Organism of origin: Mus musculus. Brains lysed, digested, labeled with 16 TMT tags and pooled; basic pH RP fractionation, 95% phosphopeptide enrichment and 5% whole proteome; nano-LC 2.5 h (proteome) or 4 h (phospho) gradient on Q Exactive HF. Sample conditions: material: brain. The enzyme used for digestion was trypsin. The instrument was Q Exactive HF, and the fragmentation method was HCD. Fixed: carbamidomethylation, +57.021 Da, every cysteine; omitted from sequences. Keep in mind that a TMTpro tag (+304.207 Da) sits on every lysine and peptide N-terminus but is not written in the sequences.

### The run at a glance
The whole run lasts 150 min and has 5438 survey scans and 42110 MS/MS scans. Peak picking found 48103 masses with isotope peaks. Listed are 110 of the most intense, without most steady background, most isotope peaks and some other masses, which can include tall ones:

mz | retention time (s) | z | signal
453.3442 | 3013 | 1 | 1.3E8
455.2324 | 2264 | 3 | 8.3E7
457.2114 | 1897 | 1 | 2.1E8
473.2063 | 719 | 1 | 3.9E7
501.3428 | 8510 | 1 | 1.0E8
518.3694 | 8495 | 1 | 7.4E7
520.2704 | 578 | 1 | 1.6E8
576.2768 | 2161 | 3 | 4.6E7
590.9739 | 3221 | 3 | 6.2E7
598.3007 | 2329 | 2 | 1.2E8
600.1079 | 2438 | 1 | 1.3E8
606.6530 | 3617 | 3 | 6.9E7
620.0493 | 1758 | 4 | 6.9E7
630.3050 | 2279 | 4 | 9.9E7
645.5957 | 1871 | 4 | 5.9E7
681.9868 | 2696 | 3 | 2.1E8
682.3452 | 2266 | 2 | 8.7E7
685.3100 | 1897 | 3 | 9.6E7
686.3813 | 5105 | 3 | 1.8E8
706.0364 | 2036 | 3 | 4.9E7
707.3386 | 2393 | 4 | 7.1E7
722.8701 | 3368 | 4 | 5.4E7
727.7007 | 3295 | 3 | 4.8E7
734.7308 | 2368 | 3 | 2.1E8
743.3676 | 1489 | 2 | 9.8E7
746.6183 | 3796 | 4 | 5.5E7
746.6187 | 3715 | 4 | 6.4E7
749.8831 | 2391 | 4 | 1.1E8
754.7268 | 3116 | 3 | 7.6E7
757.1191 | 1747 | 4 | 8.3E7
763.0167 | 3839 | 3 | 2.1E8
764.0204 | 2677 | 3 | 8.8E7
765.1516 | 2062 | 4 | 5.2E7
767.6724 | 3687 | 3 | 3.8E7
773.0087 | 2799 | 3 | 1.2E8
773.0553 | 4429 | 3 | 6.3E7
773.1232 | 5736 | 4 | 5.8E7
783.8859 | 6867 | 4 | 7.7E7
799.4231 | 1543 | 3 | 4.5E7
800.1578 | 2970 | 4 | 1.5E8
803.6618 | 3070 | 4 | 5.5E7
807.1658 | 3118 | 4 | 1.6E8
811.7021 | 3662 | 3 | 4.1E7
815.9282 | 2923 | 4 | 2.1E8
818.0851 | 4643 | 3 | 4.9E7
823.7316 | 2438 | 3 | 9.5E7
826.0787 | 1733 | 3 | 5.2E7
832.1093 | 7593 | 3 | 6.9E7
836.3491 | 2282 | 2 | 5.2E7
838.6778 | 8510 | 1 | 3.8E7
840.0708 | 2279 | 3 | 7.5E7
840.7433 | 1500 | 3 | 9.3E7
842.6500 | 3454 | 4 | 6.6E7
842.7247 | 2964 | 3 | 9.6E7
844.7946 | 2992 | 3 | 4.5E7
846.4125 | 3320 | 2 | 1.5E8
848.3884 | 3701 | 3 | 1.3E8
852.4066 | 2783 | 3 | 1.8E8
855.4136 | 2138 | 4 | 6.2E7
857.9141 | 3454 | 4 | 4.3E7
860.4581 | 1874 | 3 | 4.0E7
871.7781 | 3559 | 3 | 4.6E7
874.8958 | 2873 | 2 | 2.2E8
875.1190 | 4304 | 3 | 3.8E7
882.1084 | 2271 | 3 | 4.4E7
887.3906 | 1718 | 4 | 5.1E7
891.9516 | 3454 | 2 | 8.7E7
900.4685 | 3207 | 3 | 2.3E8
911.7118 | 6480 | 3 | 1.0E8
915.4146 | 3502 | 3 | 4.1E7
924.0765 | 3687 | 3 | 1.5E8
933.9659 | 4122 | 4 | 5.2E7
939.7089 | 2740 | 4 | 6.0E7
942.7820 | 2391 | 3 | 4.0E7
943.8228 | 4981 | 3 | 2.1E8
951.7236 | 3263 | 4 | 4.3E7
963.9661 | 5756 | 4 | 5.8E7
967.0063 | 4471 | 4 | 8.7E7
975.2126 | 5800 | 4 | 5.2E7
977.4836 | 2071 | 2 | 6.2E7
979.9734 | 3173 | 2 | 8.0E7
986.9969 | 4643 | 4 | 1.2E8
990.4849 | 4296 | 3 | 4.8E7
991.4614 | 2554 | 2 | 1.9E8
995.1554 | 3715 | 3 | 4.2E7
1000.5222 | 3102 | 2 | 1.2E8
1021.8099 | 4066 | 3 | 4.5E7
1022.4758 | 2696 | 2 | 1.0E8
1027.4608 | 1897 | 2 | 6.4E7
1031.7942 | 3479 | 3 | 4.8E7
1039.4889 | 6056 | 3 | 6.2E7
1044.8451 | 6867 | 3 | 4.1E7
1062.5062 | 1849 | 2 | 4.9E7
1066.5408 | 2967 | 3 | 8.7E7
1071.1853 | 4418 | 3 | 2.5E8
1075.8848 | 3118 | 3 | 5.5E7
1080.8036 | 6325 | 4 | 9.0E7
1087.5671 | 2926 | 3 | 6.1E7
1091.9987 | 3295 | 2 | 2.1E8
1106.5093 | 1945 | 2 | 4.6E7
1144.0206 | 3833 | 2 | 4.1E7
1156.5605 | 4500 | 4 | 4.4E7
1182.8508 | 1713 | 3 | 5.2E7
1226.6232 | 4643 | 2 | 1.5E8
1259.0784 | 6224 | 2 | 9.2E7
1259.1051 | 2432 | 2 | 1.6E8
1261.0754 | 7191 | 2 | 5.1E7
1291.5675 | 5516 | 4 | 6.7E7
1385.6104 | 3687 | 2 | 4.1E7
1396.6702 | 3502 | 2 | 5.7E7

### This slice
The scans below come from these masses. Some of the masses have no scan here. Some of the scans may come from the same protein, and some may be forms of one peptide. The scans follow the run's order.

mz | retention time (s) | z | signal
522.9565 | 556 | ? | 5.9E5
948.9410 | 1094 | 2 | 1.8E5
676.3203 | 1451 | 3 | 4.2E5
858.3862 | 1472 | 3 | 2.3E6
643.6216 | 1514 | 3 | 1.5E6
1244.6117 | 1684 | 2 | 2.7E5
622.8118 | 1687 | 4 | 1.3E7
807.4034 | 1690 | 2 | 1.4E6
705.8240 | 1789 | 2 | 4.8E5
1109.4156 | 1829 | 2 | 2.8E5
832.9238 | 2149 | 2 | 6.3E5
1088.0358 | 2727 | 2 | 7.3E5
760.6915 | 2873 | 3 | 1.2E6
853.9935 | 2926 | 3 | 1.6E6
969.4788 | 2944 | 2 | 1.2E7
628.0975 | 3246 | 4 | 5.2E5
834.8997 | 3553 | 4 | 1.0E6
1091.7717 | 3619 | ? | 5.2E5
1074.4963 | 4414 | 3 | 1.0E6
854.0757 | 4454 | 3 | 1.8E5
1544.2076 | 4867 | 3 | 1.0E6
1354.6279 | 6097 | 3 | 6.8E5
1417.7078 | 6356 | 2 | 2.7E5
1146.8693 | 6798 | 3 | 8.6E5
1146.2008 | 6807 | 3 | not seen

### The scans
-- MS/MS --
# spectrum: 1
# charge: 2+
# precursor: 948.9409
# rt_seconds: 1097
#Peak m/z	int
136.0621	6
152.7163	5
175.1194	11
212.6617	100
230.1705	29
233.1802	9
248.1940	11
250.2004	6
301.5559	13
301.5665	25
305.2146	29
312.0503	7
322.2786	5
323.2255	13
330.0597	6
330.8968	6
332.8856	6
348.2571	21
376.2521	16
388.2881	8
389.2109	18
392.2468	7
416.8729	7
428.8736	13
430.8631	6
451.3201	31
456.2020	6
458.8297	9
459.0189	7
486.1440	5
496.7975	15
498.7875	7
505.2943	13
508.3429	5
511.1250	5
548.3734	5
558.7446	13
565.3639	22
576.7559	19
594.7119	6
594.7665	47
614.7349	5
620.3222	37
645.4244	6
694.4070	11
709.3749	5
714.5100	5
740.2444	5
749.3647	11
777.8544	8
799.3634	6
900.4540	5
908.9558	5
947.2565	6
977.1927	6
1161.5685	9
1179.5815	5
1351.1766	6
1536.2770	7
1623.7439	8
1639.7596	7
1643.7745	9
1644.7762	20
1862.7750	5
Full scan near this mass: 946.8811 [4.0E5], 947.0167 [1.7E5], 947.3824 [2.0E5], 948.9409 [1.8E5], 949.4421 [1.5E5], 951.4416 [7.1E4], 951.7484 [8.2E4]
Proposed sequence: AEDEGS(ph)TEEGGK
Probability correct: 70%
Lower-ranked matches: AEDEGST(ph)EEGGK, 30%
Source protein: Transcription elongation factor A protein-like 5 (Tceal5, Q8CCT4)
Fragment matches, assuming the first: 620.3222 (b3); 451.3201 (y1); 305.2146 (tag ion); 565.3639 (y3); 348.2571 (a1); 376.2521 (b1); 505.2943 (b2); 694.4070 (y4); 749.3647 (b4); 1179.5815 (y9-H3PO4); 508.3429 (y2)

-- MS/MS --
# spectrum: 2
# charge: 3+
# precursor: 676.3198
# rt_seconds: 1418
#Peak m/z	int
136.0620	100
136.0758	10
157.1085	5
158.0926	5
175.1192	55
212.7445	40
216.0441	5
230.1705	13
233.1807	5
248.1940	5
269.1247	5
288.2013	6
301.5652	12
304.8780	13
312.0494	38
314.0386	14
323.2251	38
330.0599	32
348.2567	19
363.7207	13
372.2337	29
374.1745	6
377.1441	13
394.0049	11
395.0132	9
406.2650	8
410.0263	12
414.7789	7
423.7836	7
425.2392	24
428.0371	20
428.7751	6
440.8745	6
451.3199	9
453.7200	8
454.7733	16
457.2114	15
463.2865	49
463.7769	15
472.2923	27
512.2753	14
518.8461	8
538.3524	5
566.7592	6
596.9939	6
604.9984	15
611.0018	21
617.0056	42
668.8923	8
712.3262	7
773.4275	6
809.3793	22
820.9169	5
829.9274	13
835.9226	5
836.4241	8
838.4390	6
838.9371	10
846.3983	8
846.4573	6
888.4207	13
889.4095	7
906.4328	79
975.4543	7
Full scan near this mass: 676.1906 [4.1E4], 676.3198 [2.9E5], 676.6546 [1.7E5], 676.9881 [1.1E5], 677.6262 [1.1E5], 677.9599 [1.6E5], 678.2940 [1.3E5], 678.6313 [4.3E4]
Proposed sequence: RRGS(ph)LS(ph)PPSSAYER
Probability correct: 90%
Source protein: Histone-lysine N-methyltransferase SETD2 (Setd2, E9Q5F9)
Fragment matches: 906.4328 (y8); 175.1192 (y1); 372.2337 (b4-H3PO4++); 809.3793 (y7); 512.2753 (b6-H3PO4++); 888.4207 (y8-H2O); 136.0758 (immonium Y); 453.7200 (y8++); 889.4095 (y8-NH3); 712.3262 (y6); 975.4543 (y9-H3PO4); 428.7751 (b5-H3PO4++); 158.0926 (y1-NH3); 157.1085 (y1-H2O)

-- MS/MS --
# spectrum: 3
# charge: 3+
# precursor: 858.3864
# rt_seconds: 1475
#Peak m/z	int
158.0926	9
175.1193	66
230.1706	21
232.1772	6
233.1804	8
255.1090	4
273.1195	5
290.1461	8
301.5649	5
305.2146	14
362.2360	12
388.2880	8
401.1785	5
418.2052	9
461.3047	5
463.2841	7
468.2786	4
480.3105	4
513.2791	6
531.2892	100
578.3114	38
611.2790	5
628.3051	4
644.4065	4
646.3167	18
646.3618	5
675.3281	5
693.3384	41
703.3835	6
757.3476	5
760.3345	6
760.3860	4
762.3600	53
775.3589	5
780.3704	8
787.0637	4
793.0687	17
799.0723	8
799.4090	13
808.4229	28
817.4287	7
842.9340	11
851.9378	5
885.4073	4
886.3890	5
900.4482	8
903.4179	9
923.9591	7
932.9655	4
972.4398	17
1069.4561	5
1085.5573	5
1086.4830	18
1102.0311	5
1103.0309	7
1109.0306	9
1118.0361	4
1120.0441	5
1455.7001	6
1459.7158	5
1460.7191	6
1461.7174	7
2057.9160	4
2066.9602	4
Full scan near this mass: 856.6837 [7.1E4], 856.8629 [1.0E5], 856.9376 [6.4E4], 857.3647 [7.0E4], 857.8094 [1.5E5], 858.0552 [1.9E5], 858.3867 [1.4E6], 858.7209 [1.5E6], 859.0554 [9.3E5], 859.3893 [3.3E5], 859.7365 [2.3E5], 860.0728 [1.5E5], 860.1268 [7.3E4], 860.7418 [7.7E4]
Proposed sequence: GTDDS(ph)PKNS(ph)QEDLQDR
Probability correct: 99%
Source protein: Transcription elongation factor A protein-like 5 (Tceal5, Q8CCT4) (or a close relative)
Fragment matches: 531.2892 (y4); 175.1193 (y1); 762.3600 (b5-H3PO4); 693.3384 (b4); 578.3114 (b3); 808.4229 (y11-H3PO4++); 646.3167 (y5); 1086.4830 (y9-H3PO4); 972.4398 (y8-H3PO4); 305.2146 (tag ion); 362.2360 (b1); 903.4179 (y7); 418.2052 (y3); 158.0926 (y1-NH3); 290.1461 (y2); 463.2841 (b2); 513.2791 (y4-H2O); 703.3835 (b8-H3PO4++); 646.3618 (b7-H3PO4++); 757.3476 (y6-H2O); 775.3589 (y6); 886.3890 (y7-NH3); 273.1195 (y2-NH3); 401.1785 (y3-NH3); 675.3281 (b4-H2O); 885.4073 (y7-H2O); 628.3051 (y5-H2O); 644.4065 (int(PKN))

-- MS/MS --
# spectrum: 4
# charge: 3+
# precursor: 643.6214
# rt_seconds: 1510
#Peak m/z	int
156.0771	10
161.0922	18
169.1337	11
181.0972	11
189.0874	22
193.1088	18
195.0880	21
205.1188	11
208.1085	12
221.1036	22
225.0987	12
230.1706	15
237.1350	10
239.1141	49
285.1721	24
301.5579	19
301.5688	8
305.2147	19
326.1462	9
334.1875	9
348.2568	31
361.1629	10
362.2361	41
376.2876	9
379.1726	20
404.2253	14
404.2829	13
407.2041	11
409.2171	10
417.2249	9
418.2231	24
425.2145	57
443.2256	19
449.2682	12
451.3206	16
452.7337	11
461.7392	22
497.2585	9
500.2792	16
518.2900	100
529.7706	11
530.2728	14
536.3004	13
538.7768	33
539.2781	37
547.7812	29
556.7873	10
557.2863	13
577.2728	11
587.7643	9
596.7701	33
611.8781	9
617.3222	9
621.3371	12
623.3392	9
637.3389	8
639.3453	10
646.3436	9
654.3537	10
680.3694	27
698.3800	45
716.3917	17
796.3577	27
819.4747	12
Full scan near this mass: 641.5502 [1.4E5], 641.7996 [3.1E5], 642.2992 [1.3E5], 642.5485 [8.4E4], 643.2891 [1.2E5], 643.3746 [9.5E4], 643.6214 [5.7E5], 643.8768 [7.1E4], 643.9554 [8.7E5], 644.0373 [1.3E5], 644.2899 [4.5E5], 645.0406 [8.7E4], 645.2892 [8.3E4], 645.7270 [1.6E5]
Proposed sequence: GSSPTHS(ph)AT(ph)PVHTSV
Probability correct: 25%
Lower-ranked matches: GSSPT(ph)HSAT(ph)PVHTSV, 20%; GSS(ph)PTHSAT(ph)PVHTSV, 15%; GSSPT(ph)HS(ph)ATPVHTSV, 15%
Source protein: Phosphatidylinositol-3-phosphate phosphatase MTMR1 (Mtmr1, Q9Z2C4), if the peptide is right
Fragment matches, assuming the first: 518.2900 (b3-H2O); 425.2145 (y4-H2O); 362.2361 (b1); 596.7701 (b9-H3PO4++); 305.2147 (tag ion); 443.2256 (y4); 716.3917 (b5-H2O); 536.3004 (b3); 621.3371 (y6-H2O); 449.2682 (b2); 205.1188 (y2); 639.3453 (y6); 334.1875 (int(PVH)); 326.1462 (int(HTS))

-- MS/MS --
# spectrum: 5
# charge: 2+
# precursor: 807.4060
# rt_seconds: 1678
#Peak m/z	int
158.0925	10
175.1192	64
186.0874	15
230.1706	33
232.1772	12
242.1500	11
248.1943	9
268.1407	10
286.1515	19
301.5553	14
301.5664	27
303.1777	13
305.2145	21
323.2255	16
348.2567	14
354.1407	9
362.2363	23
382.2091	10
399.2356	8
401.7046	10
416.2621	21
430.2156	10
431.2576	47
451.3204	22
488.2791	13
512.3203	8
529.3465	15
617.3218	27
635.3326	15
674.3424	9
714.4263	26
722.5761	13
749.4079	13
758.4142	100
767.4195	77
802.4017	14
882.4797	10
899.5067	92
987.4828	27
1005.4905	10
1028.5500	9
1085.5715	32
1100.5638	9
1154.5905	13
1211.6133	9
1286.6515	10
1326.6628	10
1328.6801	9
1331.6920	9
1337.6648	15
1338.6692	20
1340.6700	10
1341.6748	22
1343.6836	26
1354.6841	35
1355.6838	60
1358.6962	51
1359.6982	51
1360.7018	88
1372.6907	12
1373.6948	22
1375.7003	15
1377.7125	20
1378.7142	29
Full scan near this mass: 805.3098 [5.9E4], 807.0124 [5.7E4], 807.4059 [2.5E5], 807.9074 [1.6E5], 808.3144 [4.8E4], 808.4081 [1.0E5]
Proposed sequence: GS(ph)GEGQGQILQR
Probability correct: 99%
Source protein: Myotubularin-related protein 5 (Sbf1, Q6ZPE2)
Fragment matches: 758.4142 (parent-H3PO4++); 899.5067 (y8); 175.1192 (y1); 431.2576 (b2-H3PO4); 1085.5715 (y10); 987.4828 (b8-H3PO4); 617.3218 (b4-H3PO4); 714.4263 (y6); 362.2363 (b1); 305.2145 (tag ion); 416.2621 (y3); 286.1515 (y2-NH3); 529.3465 (y4); 186.0874 (int(GQ)); 802.4017 (b6-H3PO4); 303.1777 (y2); 488.2791 (b3-H3PO4); 1154.5905 (y11-H3PO4); 242.1500 (int(QI)); 158.0925 (y1-NH3); 882.4797 (y8-NH3); 1028.5500 (y9); 674.3424 (b5-H3PO4); 1100.5638 (b9-H3PO4); 399.2356 (y3-NH3); 512.3203 (y4-NH3)

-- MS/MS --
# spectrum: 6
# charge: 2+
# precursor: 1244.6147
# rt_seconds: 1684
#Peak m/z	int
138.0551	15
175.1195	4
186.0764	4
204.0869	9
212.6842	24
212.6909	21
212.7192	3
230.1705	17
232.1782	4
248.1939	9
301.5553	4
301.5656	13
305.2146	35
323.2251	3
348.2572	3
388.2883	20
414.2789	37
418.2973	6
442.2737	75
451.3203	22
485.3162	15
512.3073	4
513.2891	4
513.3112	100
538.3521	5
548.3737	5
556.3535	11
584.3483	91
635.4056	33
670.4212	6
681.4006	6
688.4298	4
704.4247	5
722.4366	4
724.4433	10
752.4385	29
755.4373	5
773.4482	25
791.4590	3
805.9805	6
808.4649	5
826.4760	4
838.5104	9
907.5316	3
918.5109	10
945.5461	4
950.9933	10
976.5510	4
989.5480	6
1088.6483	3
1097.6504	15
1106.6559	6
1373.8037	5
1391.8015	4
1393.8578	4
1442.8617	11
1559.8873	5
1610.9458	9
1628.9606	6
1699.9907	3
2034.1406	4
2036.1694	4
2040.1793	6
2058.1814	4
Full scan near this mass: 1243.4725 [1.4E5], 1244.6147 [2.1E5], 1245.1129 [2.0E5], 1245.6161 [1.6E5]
Proposed sequence: HAAPAPS(ph)AKS(ph)S(ph)PSK
Probability correct: 95%
Source protein: Dihydropyrimidinase-related protein 1 (Crmp1, P97427)
Fragment matches: 513.3112 (b2); 584.3483 (b3); 442.2737 (b1); 414.2789 (a1); 305.2146 (tag ion); 635.4056 (y3); 752.4385 (b5); 451.3203 (y1); 485.3162 (a2); 556.3535 (a3); 918.5109 (b7-H3PO4); 724.4433 (a5); 681.4006 (b4); 989.5480 (b8-H3PO4); 704.4247 (y4-H3PO4); 538.3521 (y2)

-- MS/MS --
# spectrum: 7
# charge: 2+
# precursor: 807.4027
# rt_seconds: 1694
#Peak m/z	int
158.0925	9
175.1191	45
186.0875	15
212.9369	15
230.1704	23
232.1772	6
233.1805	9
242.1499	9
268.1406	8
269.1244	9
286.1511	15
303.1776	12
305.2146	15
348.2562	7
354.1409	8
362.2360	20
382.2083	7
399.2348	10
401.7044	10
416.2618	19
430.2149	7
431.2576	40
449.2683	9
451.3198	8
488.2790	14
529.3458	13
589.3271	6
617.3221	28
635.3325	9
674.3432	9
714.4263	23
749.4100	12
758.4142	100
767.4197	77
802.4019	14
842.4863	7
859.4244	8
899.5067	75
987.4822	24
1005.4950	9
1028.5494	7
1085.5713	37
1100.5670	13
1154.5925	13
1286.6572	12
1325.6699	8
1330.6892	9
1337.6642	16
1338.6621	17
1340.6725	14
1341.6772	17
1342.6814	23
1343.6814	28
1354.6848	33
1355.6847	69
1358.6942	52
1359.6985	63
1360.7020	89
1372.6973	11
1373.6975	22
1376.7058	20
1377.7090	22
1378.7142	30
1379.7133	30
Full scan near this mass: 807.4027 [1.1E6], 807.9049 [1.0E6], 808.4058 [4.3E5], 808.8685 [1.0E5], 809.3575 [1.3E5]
Same precursor as scan 5 and at about the same time. Recurring here: that scan's y1, y2, y3, y4, y6, y8, y9 and y10.
Proposed sequence: GS(ph)GEGQGQILQR
Probability correct: 99%
Source protein: Myotubularin-related protein 5 (Sbf1, Q6ZPE2)
Fragment matches: 758.4142 (parent-H3PO4++); 899.5067 (y8); 175.1191 (y1); 431.2576 (b2-H3PO4); 1085.5713 (y10); 617.3221 (b4-H3PO4); 987.4822 (b8-H3PO4); 714.4263 (y6); 362.2360 (b1); 416.2618 (y3); 305.2146 (tag ion); 286.1511 (y2-NH3); 802.4019 (b6-H3PO4); 488.2790 (b3-H3PO4); 529.3458 (y4); 1100.5670 (b9-H3PO4); 1154.5925 (y11-H3PO4); 303.1776 (y2); 399.2348 (y3-NH3); 674.3432 (b5-H3PO4); 158.0925 (y1-NH3); 859.4244 (b7-H3PO4); 842.4863 (y7); 1028.5494 (y9)

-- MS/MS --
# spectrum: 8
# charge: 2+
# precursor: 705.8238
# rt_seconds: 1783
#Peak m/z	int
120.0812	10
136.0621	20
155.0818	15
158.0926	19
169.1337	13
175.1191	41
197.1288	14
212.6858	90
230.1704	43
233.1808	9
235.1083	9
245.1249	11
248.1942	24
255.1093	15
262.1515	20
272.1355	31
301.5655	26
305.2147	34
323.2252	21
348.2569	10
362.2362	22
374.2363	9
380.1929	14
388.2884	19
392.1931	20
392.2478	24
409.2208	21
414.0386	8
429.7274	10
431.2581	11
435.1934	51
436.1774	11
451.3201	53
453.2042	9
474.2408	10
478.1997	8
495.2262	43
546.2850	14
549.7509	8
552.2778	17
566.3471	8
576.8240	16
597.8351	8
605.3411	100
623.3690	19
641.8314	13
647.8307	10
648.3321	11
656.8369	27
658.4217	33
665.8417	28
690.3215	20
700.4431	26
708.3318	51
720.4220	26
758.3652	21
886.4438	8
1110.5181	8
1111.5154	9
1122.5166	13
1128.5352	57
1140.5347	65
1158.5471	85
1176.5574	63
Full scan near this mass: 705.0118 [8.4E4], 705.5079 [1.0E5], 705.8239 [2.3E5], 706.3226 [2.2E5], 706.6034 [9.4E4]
Proposed sequence: SCSS(ph)PVFSR
Probability correct: 85%
Lower-ranked matches: SCS(ph)SPVFSR, 10%
Source protein: Copine-6 (Cpne6, Q9Z140)
Fragment matches, assuming the first: 605.3411 (y5); 708.3318 (b4-H3PO4); 175.1191 (y1); 305.2147 (tag ion); 656.8369 (parent-H3PO4++); 392.2478 (b1); 409.2208 (y3); 262.1515 (y2); 392.1931 (y3-NH3); 158.0926 (y1-NH3); 552.2778 (b2); 245.1249 (y2-NH3); 120.0812 (immonium F)

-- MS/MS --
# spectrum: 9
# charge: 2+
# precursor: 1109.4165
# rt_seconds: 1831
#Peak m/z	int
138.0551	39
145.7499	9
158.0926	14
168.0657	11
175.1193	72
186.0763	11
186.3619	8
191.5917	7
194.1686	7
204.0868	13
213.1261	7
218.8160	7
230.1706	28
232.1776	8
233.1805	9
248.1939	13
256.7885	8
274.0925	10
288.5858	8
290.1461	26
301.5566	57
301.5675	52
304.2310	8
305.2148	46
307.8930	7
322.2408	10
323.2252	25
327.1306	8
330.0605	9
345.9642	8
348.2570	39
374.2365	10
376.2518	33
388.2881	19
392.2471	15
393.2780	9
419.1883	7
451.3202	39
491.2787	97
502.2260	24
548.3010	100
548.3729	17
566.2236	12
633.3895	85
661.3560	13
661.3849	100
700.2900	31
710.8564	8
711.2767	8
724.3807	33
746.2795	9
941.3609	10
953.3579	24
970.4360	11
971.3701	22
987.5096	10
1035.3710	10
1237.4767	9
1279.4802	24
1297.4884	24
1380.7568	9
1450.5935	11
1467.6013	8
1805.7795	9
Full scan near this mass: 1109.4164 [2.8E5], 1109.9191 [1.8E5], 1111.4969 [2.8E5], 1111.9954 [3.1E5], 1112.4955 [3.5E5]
Proposed sequence: ADGIPNDS(ph)S(ph)DSEM(ox)EDR
Probability correct: 40%
Lower-ranked matches: ADGIPNDS(ph)SDS(ph)EM(ox)EDR, 35%; ADGIPNDSS(ph)DS(ph)EM(ox)EDR, 25%
Source protein: 3'-5' RNA helicase YTHDC2 (Ythdc2, B2RR83)
Fragment matches, assuming the first: 548.3010 (b3); 661.3849 (b4); 491.2787 (b2); 633.3895 (a4); 175.1193 (y1); 305.2148 (tag ion); 348.2570 (a1); 376.2518 (b1); 290.1461 (y2); 502.2260 (y4-CH4SO); 158.0926 (y1-NH3); 566.2236 (y4); 987.5096 (b7); 327.1306 (int(PND)); 419.1883 (y3)

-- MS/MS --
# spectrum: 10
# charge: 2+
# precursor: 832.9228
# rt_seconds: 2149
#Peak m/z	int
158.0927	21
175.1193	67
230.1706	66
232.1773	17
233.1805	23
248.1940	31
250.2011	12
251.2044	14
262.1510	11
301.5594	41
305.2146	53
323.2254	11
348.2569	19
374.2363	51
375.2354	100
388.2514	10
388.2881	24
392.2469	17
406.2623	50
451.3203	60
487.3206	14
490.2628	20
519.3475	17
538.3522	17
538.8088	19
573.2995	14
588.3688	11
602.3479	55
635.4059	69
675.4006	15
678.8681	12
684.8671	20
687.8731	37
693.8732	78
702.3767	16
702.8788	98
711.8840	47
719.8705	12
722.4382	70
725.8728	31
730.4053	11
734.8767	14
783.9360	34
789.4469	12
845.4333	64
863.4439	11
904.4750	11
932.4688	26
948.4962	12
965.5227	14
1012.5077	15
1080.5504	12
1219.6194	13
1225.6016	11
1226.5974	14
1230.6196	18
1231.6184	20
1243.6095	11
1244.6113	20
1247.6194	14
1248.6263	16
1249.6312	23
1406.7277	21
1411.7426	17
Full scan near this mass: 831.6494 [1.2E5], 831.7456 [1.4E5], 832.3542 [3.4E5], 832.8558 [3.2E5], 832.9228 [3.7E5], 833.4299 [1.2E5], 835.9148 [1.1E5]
Proposed sequence: S(ph)LDQDSPSK
Probability correct: 99%
Source protein: Bridge-like lipid transfer protein family member 1 (Bltp1, A2AAE1)
Fragment matches: 722.4382 (y4); 635.4059 (y3); 845.4333 (b5-H3PO4); 451.3203 (y1); 602.3479 (b3-H3PO4); 305.2146 (tag ion); 783.9360 (parent-H3PO4++); 932.4688 (b6-H3PO4); 538.3522 (y2); 487.3206 (b2-H3PO4); 965.5227 (y6); 1080.5504 (y7); 948.4962 (y6-NH3); 730.4053 (b4-H3PO4)

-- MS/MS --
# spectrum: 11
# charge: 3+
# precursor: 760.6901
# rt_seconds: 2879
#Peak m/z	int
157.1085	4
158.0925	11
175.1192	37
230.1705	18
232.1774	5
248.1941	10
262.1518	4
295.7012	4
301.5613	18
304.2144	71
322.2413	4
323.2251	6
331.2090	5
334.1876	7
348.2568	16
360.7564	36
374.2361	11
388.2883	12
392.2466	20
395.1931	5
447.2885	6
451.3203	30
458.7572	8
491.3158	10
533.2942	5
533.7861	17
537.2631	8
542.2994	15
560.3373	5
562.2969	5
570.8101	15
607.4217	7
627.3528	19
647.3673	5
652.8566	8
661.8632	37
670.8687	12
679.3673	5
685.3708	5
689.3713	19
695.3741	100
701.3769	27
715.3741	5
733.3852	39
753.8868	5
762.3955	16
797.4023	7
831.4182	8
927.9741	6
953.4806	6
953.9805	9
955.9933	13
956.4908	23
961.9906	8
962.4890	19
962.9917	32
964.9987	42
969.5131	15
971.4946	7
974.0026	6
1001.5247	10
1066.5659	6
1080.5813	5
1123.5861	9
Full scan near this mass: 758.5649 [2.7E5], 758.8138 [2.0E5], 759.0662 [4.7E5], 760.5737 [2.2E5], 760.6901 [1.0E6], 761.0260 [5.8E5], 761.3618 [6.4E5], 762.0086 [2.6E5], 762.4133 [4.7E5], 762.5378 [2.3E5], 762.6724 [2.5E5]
Proposed sequence: SVS(ph)SDS(ph)LGPPRPVSTSSR
Probability correct: 75%
Lower-ranked matches: SVSS(ph)DS(ph)LGPPRPVSTSSR, 20%
Source protein: Calmodulin-regulated spectrin-associated protein 3 (Camsap3, Q80VC9)
Fragment matches, assuming the first: 733.3852 (y7); 175.1192 (y1); 661.8632 (y13-H3PO4++); 392.2466 (b1); 627.3528 (y12++); 533.7861 (y10-NH3++); 762.3955 (b5-H3PO4); 570.8101 (y11++); 969.5131 (y9-NH3); 542.2994 (y10++); 158.0925 (y1-NH3); 491.3158 (b2); 1123.5861 (y11-NH3); 537.2631 (y5); 1066.5659 (y10-NH3); 562.2969 (y11-NH3++); 647.3673 (b4-H3PO4); 715.3741 (y7-H2O); 560.3373 (b3-H3PO4); 533.2942 (y10-H2O++); 157.1085 (y1-H2O); 262.1518 (y2)

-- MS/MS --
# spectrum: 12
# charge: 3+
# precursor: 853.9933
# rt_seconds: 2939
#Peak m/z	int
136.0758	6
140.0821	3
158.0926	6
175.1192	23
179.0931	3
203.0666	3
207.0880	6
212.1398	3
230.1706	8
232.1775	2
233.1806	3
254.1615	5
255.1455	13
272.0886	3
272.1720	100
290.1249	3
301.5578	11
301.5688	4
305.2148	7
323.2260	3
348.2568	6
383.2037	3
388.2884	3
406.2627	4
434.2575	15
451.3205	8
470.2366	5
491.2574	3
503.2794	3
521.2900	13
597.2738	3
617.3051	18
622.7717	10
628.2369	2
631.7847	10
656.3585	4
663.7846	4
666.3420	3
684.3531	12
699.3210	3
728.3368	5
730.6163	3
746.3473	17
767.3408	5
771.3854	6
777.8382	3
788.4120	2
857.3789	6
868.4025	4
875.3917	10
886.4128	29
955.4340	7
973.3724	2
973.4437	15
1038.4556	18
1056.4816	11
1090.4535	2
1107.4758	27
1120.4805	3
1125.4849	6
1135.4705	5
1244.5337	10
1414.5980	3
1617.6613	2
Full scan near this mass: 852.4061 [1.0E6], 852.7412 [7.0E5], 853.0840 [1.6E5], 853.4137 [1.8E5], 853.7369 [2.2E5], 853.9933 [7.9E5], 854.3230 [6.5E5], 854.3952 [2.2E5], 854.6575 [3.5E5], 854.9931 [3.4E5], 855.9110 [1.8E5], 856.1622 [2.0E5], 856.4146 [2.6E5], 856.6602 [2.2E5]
Proposed sequence: ESYSDS(ph)M(ox)HSYEEFS(ph)EPR
Probability correct: 55%
Lower-ranked matches: ESYSDSM(ox)HS(ph)YEEFS(ph)EPR, 45%
Source protein: Protein unc-13 homolog A (Unc13a, Q4KUS2)
Fragment matches, assuming the first: 272.1720 (y2); 886.4128 (b5); 175.1192 (y1); 1038.4556 (y8-H3PO4); 617.3051 (y5-H3PO4); 746.3473 (y6-H3PO4); 434.2575 (b1); 521.2900 (b2); 255.1455 (y2-NH3); 684.3531 (b3); 875.3917 (y7-H3PO4); 305.2148 (tag ion); 955.4340 (b6-H3PO4); 771.3854 (b4); 158.0926 (y1-NH3); 136.0758 (immonium Y); 1125.4849 (y9-H3PO4); 470.2366 (y4-H3PO4); 254.1615 (y2-H2O); 656.3585 (a3); 663.7846 (b9-H3PO4++); 406.2627 (a1); 868.4025 (b5-H2O); 383.2037 (y3-H2O); 666.3420 (b3-H2O); 503.2794 (b2-H2O); 203.0666 (int(SD)); 973.3724 (y7)

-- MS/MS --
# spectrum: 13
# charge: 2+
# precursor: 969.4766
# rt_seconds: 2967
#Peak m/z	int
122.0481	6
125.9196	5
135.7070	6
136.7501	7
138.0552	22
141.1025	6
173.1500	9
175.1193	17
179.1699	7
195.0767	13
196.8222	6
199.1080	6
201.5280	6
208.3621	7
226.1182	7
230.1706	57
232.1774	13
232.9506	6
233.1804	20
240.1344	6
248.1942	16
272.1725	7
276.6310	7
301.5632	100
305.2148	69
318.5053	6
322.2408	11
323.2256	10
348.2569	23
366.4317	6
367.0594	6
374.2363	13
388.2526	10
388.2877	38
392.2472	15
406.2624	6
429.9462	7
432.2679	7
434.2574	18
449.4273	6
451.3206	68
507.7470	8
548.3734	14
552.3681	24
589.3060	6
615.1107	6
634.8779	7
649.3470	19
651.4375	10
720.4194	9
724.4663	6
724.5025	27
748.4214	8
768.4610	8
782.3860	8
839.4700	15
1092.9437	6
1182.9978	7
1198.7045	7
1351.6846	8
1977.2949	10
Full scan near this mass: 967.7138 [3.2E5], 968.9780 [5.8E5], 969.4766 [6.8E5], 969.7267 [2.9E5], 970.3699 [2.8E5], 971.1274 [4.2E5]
Proposed sequence: no peptide assigned

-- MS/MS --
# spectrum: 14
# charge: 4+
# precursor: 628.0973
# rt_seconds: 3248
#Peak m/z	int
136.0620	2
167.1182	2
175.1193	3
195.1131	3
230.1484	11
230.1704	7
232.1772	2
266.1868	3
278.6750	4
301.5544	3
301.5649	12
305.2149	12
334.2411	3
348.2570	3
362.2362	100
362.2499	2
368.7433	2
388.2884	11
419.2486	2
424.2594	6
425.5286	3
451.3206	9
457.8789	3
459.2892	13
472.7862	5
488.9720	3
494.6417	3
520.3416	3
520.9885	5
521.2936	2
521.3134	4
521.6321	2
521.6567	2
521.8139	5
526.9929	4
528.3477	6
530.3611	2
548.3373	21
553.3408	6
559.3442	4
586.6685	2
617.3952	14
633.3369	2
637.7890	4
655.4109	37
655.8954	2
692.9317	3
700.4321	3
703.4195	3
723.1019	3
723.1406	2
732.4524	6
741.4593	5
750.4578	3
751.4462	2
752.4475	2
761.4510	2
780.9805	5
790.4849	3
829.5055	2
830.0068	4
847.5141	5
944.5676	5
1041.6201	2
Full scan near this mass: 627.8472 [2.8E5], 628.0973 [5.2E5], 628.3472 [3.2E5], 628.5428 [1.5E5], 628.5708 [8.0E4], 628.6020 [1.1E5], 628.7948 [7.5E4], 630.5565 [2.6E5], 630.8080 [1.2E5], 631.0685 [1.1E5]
Proposed sequence: GPPVPPPPKHT(ph)PS(ph)K picked at isotope +1
Probability correct: 85%
Source protein: Myc box-dependent-interacting protein 1 (Bin1, O08539)
Fragment matches: 362.2362 (b1); 655.4109 (b4); 617.3952 (y3-H3PO4); 459.2892 (b2); 305.2149 (tag ion); 451.3206 (y1); 528.3477 (a3); 195.1131 (int(PP)); 334.2411 (a1); 520.3416 (y2-H3PO4); 530.3611 (int(PK)); 167.1182 (int(PP-CO))

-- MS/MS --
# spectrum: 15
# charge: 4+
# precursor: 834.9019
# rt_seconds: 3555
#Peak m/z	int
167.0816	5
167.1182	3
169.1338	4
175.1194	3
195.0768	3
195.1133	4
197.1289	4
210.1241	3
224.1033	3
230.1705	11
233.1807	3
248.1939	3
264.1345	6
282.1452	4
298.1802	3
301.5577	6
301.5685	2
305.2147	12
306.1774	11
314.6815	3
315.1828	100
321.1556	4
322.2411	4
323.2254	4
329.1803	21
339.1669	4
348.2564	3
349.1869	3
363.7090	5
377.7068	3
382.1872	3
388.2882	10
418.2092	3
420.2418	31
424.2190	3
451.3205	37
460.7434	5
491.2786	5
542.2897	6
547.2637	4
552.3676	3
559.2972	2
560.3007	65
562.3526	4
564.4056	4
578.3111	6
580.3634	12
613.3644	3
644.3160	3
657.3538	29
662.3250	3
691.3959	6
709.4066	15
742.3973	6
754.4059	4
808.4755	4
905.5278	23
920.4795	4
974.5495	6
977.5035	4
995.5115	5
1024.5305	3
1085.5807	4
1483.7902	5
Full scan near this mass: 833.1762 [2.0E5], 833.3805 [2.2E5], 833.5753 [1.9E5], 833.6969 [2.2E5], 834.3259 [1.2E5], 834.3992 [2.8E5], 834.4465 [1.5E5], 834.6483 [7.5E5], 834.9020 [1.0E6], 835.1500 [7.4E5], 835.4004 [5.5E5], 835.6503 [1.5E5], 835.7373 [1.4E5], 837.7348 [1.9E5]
Proposed sequence: not identified

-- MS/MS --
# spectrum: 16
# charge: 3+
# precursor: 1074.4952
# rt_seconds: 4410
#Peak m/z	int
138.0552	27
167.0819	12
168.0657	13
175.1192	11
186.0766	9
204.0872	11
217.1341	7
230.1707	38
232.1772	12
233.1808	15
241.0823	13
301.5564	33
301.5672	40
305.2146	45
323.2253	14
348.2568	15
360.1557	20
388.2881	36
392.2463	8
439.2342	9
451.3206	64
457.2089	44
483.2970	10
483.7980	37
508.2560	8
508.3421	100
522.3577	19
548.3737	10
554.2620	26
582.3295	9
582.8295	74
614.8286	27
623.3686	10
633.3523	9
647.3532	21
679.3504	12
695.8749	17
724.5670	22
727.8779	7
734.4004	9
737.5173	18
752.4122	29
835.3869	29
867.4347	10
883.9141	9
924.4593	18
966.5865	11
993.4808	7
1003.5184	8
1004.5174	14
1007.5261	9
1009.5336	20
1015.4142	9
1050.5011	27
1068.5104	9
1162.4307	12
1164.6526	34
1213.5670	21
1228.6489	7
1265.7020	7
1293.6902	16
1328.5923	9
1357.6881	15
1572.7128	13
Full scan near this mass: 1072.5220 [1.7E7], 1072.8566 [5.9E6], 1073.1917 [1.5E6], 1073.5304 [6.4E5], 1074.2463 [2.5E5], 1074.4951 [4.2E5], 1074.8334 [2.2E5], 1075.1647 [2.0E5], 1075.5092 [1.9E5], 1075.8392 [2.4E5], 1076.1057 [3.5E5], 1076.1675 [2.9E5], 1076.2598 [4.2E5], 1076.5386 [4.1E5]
Proposed sequence: KNDM(ox)DEPPPFDYGS(ph)GDEDGK
Probability correct: 99%
Source protein: Chromodomain-helicase-DNA-binding protein 5 (Chd5, A2A8L1)
Fragment matches: 508.3421 (y2); 451.3206 (y1); 305.2146 (tag ion); 457.2089 (int(PPFD)); 483.7980 (b3++); 1164.6526 (b5-CH4SO); 835.3869 (y13-H3PO4++); 752.4122 (y4); 614.8286 (b5++); 1050.5011 (y8-H3PO4); 554.2620 (int(PPPFD)); 1213.5670 (y9-H3PO4); 360.1557 (int(PFD)); 924.4593 (y6); 737.5173 (b1); 1293.6902 (b6-CH4SO); 1357.6881 (b6); 1572.7128 (y12-H3PO4); 679.3504 (b6++); 966.5865 (b3); 623.3686 (y3); 867.4347 (y5); 1328.5923 (y10-H3PO4); 439.2342 (int(PPPF)); 734.4004 (y4-H2O); 883.9141 (y14-H3PO4++); 1228.6489 (b5); 993.4808 (y7-H3PO4); 727.8779 (b7++)

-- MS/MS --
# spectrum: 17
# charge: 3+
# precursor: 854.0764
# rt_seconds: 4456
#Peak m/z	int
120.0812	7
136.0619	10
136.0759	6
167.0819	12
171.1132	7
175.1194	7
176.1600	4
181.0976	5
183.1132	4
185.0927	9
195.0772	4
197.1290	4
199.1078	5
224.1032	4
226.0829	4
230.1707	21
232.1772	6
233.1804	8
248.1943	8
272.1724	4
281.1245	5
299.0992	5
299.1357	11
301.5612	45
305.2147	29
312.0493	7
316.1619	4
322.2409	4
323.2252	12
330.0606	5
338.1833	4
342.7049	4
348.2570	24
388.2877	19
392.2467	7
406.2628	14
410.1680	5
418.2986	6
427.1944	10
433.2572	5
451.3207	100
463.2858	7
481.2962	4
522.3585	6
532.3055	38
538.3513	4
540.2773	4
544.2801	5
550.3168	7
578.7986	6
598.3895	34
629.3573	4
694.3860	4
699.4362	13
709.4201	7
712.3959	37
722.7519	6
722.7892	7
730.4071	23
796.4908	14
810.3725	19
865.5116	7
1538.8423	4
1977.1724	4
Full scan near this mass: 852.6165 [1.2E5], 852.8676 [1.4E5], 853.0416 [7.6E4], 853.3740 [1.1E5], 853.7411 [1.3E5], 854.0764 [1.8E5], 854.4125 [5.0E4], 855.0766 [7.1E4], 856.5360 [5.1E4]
Proposed sequence: TGSPT(ph)PSNQLNDS(ph)PTFK picked at isotope +1
Probability correct: 50%
Lower-ranked matches: TGS(ph)PTPSNQLNDS(ph)PTFK picked at isotope +1, 45%
Source protein: Histone-lysine N-methyltransferase SETD2 (Setd2, E9Q5F9)
Fragment matches, assuming the first: 451.3207 (y1); 532.3055 (b3-H2O); 598.3895 (y2); 305.2147 (tag ion); 730.4071 (b5-H3PO4); 810.3725 (b5-H2O); 406.2628 (b1); 796.4908 (y4); 699.4362 (y3); 299.1357 (int(PSN)); 427.1944 (int(PSNQ)); 120.0812 (immonium F); 550.3168 (b3); 865.5116 (y5-H3PO4); 463.2858 (b2); 433.2572 (y5-H3PO4++); 281.1245 (int(PSN-H2O)); 629.3573 (b4-H2O); 540.2773 (int(PSNQL))

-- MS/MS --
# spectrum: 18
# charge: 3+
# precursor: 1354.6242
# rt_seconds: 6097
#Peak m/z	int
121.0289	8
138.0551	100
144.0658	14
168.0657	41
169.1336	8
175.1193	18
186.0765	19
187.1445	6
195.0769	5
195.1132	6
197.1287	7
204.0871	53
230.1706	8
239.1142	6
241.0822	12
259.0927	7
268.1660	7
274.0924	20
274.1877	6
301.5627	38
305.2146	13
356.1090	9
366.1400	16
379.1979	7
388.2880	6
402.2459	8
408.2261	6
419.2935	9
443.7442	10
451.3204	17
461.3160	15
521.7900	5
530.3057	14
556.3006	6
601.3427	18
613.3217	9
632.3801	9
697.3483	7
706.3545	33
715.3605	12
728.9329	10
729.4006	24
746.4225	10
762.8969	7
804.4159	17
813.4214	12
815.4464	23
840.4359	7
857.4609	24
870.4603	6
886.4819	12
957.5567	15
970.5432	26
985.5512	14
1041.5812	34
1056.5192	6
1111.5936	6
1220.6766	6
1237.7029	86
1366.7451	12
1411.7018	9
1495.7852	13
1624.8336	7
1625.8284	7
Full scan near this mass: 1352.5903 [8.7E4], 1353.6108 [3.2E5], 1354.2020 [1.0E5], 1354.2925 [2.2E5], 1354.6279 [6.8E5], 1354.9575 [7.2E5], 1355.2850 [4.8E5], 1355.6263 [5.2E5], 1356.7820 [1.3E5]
Proposed sequence: RGNNS(ph)AVGSNADLT(ph)IEEDEEEEPVALQQAQQVR picked at isotope +1
Probability correct: 98%
Source protein: Caveolae-associated protein 2 (Cavin2, Q63918)
Fragment matches: 1237.7029 (y11); 1041.5812 (y9); 970.5432 (y8); 857.4609 (y7); 729.4006 (y6); 815.4464 (b5-H3PO4); 175.1193 (y1); 601.3427 (y5); 461.3160 (b1); 530.3057 (y4); 985.5512 (b7-H3PO4); 305.2146 (tag ion); 1495.7852 (y13); 715.3605 (b12-H3PO4++); 886.4819 (b6-H3PO4); 241.0822 (int(EE-H2O)); 1366.7451 (y12); 746.4225 (b4); 443.7442 (b6-H3PO4++); 632.3801 (b3); 169.1336 (int(PV-CO)); 402.2459 (y3); 268.1660 (int(PVA)); 197.1287 (int(PV)); 1625.8284 (y14 isotope); 259.0927 (int(EE)); 1624.8336 (y14); 840.4359 (y7-NH3); 274.1877 (y2); 1220.6766 (y11-NH3); 408.2261 (b5-H3PO4++); 521.7900 (b8-H3PO4++)

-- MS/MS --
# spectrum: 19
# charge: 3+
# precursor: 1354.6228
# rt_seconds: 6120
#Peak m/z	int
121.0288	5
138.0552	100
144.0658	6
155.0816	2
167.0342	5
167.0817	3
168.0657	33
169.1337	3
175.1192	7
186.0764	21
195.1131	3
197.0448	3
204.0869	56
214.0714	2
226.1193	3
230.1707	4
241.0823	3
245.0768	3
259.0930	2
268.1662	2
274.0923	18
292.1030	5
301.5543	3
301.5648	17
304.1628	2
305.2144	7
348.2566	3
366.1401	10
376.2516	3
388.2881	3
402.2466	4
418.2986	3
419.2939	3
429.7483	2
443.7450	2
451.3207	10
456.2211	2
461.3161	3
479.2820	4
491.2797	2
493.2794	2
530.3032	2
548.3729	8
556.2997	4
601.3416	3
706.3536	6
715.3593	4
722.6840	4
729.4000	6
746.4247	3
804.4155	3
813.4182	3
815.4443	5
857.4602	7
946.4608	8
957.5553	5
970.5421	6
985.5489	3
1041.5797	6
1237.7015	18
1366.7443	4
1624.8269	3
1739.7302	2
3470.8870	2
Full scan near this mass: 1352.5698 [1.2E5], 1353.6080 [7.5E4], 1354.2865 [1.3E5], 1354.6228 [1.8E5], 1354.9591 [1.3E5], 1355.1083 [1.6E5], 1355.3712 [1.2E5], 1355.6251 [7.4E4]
Proposed sequence: RGNNS(ph)AVGSNADLT(ph)IEEDEEEEPVALQQAQQVR picked at isotope +1
Probability correct: 98%
Source protein: Caveolae-associated protein 2 (Cavin2, Q63918)
Fragment matches: 1237.7015 (y11); 175.1192 (y1); 857.4602 (y7); 305.2144 (tag ion); 729.4000 (y6); 970.5421 (y8); 1041.5797 (y9); 815.4443 (b5-H3PO4); 715.3593 (b12-H3PO4++); 402.2466 (y3); 1366.7443 (y12); 985.5489 (b7-H3PO4); 746.4247 (b4); 461.3161 (b1); 601.3416 (y5); 1624.8269 (y14); 530.3032 (y4); 443.7450 (b6-H3PO4++); 493.2794 (b7-H3PO4++)

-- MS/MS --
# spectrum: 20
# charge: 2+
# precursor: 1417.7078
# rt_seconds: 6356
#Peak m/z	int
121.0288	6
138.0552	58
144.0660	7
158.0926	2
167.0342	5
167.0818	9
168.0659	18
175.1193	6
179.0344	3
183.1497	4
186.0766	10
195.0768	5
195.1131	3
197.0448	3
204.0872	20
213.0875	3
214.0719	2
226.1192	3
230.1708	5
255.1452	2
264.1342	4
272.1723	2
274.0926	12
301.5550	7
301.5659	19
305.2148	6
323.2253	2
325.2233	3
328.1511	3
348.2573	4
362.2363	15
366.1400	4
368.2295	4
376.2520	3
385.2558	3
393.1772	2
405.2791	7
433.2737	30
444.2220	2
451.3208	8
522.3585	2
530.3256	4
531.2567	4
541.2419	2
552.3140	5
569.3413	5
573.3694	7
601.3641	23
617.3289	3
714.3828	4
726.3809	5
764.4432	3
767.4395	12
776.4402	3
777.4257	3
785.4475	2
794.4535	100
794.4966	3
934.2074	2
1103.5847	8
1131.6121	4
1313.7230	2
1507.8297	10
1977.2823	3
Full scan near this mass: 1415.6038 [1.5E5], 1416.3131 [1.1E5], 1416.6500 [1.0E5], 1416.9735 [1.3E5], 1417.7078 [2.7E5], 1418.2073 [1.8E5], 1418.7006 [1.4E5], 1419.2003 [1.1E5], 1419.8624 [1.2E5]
Proposed sequence: GAPAPSPPT(ph)S(ph)PPPLPPDPQPSPLR
Probability correct: 55%
Lower-ranked matches: GAPAPS(ph)PPTS(ph)PPPLPPDPQPSPLR, 30%
Source protein: IQ motif and SEC7 domain-containing protein 3 (Iqsec3, Q3TES0)
Fragment matches, assuming the first: 794.4535 (y7); 433.2737 (b2); 601.3641 (b4); 362.2363 (b1); 767.4395 (b6-H2O); 1507.8297 (y14); 1103.5847 (y10); 405.2791 (a2); 573.3694 (a4); 305.2148 (tag ion); 175.1193 (y1); 569.3413 (y5); 552.3140 (y5-NH3); 368.2295 (y3-NH3); 530.3256 (b3); 776.4402 (y7-H2O); 777.4257 (y7-NH3); 385.2558 (y3); 213.0875 (int(PD)); 226.1192 (int(PQ)); 617.3289 (int(PPLPPD)); 195.1131 (int(PP)); 158.0926 (y1-NH3); 785.4475 (b6); 1313.7230 (y12)

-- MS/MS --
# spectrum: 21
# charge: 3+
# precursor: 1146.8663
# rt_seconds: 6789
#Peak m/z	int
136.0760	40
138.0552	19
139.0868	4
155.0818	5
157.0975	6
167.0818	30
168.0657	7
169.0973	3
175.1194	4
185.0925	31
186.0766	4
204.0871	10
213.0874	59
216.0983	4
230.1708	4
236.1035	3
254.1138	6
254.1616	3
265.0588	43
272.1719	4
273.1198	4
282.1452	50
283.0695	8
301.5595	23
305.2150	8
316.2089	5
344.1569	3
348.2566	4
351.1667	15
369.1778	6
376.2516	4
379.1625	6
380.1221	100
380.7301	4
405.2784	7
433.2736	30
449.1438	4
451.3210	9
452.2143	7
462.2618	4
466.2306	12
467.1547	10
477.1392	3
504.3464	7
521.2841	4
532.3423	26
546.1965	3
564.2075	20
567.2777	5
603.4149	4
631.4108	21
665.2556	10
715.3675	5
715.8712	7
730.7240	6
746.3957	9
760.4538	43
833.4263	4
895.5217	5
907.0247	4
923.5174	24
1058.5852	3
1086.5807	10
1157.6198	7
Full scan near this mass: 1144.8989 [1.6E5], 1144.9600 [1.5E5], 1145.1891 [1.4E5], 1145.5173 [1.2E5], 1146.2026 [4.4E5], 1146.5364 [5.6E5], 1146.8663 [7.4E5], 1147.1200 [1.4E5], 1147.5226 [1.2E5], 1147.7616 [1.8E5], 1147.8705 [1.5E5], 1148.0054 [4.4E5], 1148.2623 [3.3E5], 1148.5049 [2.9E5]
Proposed sequence: QVVEYYASQGIS(ph)PGAPRPSTPAMTPSPS(ph)P picked at isotope +2
Probability correct: 45%
Lower-ranked matches: QVVEYYASQGISPGAPRPST(ph)PAMTPSPS(ph)P picked at isotope +2, 30%; QVVEYYASQGISPGAPRPS(ph)TPAMTPSPS(ph)P picked at isotope +2, 10%
Source protein: Copine-6 (Cpne6, Q9Z140)
Fragment matches, assuming the first: 380.1221 (y3); 282.1452 (y3-H3PO4); 760.4538 (b4); 265.0588 (y2-H2O); 136.0760 (immonium Y); 185.0925 (y2-H3PO4); 433.2736 (b1); 532.3423 (b2); 923.5174 (b5); 631.4108 (b3); 564.2075 (y5); 466.2306 (y5-H3PO4); 1086.5807 (b6); 467.1547 (y4); 665.2556 (y6); 305.2150 (tag ion); 283.0695 (y2); 405.2784 (a1); 1157.6198 (b7); 504.3464 (a2); 369.1778 (y4-H3PO4); 895.5217 (a5); 567.2777 (y6-H3PO4); 155.0818 (int(PG)); 273.1198 (int(SQG)); 216.0983 (int(SQ)); 603.4149 (a3); 449.1438 (y4-H2O); 169.0973 (int(AP)); 1058.5852 (a6); 546.1965 (y5-H2O); 254.1616 (int(PR)); 344.1569 (int(ASQG))

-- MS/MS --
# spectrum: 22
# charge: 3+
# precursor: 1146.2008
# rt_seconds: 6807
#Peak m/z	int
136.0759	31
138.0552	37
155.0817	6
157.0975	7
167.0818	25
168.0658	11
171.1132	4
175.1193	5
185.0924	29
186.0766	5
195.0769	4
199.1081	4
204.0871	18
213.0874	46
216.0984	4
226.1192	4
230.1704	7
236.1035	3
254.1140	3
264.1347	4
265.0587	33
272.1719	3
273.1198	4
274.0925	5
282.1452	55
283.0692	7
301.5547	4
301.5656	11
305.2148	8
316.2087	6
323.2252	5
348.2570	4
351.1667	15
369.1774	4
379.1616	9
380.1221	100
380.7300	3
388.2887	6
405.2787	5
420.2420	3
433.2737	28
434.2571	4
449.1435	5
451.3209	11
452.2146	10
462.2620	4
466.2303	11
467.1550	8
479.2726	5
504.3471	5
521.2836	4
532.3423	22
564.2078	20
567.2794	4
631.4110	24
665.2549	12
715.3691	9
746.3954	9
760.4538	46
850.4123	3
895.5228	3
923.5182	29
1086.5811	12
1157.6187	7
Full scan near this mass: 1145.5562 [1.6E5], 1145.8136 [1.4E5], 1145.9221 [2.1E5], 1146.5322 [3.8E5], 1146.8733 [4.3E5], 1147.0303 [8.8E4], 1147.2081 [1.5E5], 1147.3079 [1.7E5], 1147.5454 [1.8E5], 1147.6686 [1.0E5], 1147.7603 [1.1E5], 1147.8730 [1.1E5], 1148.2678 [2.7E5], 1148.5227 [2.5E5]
Proposed sequence: QVVEYYASQGIS(ph)PGAPRPSTPAMTPSPS(ph)P
Probability correct: 40%
Lower-ranked matches: QVVEYYASQGISPGAPRPST(ph)PAMTPSPS(ph)P, 30%; QVVEYYASQGISPGAPRPS(ph)TPAMTPSPS(ph)P, 10%
Source protein: Copine-6 (Cpne6, Q9Z140)
Fragment matches, assuming the first: 380.1221 (y3); 282.1452 (y3-H3PO4); 760.4538 (b4); 265.0587 (y2-H2O); 136.0759 (immonium Y); 185.0924 (y2-H3PO4); 923.5182 (b5); 433.2737 (b1); 631.4110 (b3); 532.3423 (b2); 564.2078 (y5); 1086.5811 (b6); 665.2549 (y6); 466.2303 (y5-H3PO4); 467.1550 (y4); 305.2148 (tag ion); 1157.6187 (b7); 283.0692 (y2); 155.0817 (int(PG)); 504.3471 (a2); 449.1435 (y4-H2O); 405.2787 (a1); 479.2726 (int(PGAPR)); 226.1192 (int(PGA)); 199.1081 (int(TP)); 216.0984 (int(SQ)); 273.1198 (int(SQG)); 567.2794 (y6-H3PO4); 171.1132 (int(GI)); 369.1774 (y4-H3PO4); 895.5228 (a5)

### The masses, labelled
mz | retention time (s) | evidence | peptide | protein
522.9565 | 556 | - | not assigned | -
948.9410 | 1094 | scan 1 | AEDEGS(ph)TEEGGK (site uncertain) | Tceal5
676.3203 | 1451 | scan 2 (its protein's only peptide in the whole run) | RRGS(ph)LS(ph)PPSSAYER | Setd2 (rests on one peptide)
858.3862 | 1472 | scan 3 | GTDDS(ph)PKNS(ph)QEDLQDR | Tceal5 (or a close relative)
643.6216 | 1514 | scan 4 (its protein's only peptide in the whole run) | GSSPTHS(ph)AT(ph)PVHTSV (only a guess) | Mtmr1, if the peptide is right (rests on one peptide)
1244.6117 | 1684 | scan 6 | HAAPAPS(ph)AKS(ph)S(ph)PSK | Crmp1
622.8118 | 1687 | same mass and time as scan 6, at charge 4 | HAAPAPS(ph)AKS(ph)S(ph)PSK | Crmp1
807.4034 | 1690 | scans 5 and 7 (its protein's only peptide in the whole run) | GS(ph)GEGQGQILQR | Sbf1 (rests on one peptide)
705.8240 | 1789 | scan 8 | SCSS(ph)PVFSR (site uncertain) | Cpne6
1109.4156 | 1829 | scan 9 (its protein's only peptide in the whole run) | ADGIPNDS(ph)S(ph)DSEM(ox)EDR (site uncertain) | Ythdc2 (rests on one peptide)
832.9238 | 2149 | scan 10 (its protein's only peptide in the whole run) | S(ph)LDQDSPSK | Bltp1 (rests on one peptide)
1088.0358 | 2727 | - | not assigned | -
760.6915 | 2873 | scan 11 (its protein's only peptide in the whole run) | SVS(ph)SDS(ph)LGPPRPVSTSSR (site uncertain) | Camsap3 (rests on one peptide)
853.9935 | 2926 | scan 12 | ESYSDS(ph)M(ox)HSYEEFS(ph)EPR (site uncertain) | Unc13a
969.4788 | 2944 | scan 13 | not assigned | -
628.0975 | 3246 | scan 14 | GPPVPPPPKHT(ph)PS(ph)K picked at isotope +1 | Bin1
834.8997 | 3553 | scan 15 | not assigned | -
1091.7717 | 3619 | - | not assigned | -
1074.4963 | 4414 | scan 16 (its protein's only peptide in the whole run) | KNDM(ox)DEPPPFDYGS(ph)GDEDGK | Chd5 (rests on one peptide)
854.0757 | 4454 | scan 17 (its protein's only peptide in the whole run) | TGSPT(ph)PSNQLNDS(ph)PTFK picked at isotope +1 (site uncertain) | Setd2 (rests on one peptide)
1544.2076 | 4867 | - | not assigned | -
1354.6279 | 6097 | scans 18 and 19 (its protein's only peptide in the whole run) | RGNNS(ph)AVGSNADLT(ph)IEEDEEEEPVALQQAQQVR picked at isotope +1 | Cavin2 (rests on one peptide)
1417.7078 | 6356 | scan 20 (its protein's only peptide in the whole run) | GAPAPSPPT(ph)S(ph)PPPLPPDPQPSPLR (site uncertain) | Iqsec3 (rests on one peptide)
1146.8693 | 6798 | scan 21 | QVVEYYASQGIS(ph)PGAPRPSTPAMTPSPS(ph)P picked at isotope +2 (site uncertain) | Cpne6
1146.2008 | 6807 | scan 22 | QVVEYYASQGIS(ph)PGAPRPSTPAMTPSPS(ph)P (site uncertain) | Cpne6

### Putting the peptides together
- Scans 1 and 3: 2 peptides of Transcription elongation factor A protein-like 5 (Tceal5, Q8CCT4). These scans cover residues 18-29 and 116-131 of its 200 residues. 1 of the peptides could also come from a close relative.
- Scans 2 and 17: 2 peptides of Histone-lysine N-methyltransferase SETD2 (Setd2, E9Q5F9). These scans cover residues 612-628 and 2050-2063 of its 2537 residues.
- Scans 8, 21 and 22: 2 peptides of Copine-6 (Cpne6, Q9Z140). These scans cover residues 65-73 and 529-557 of its 557 residues.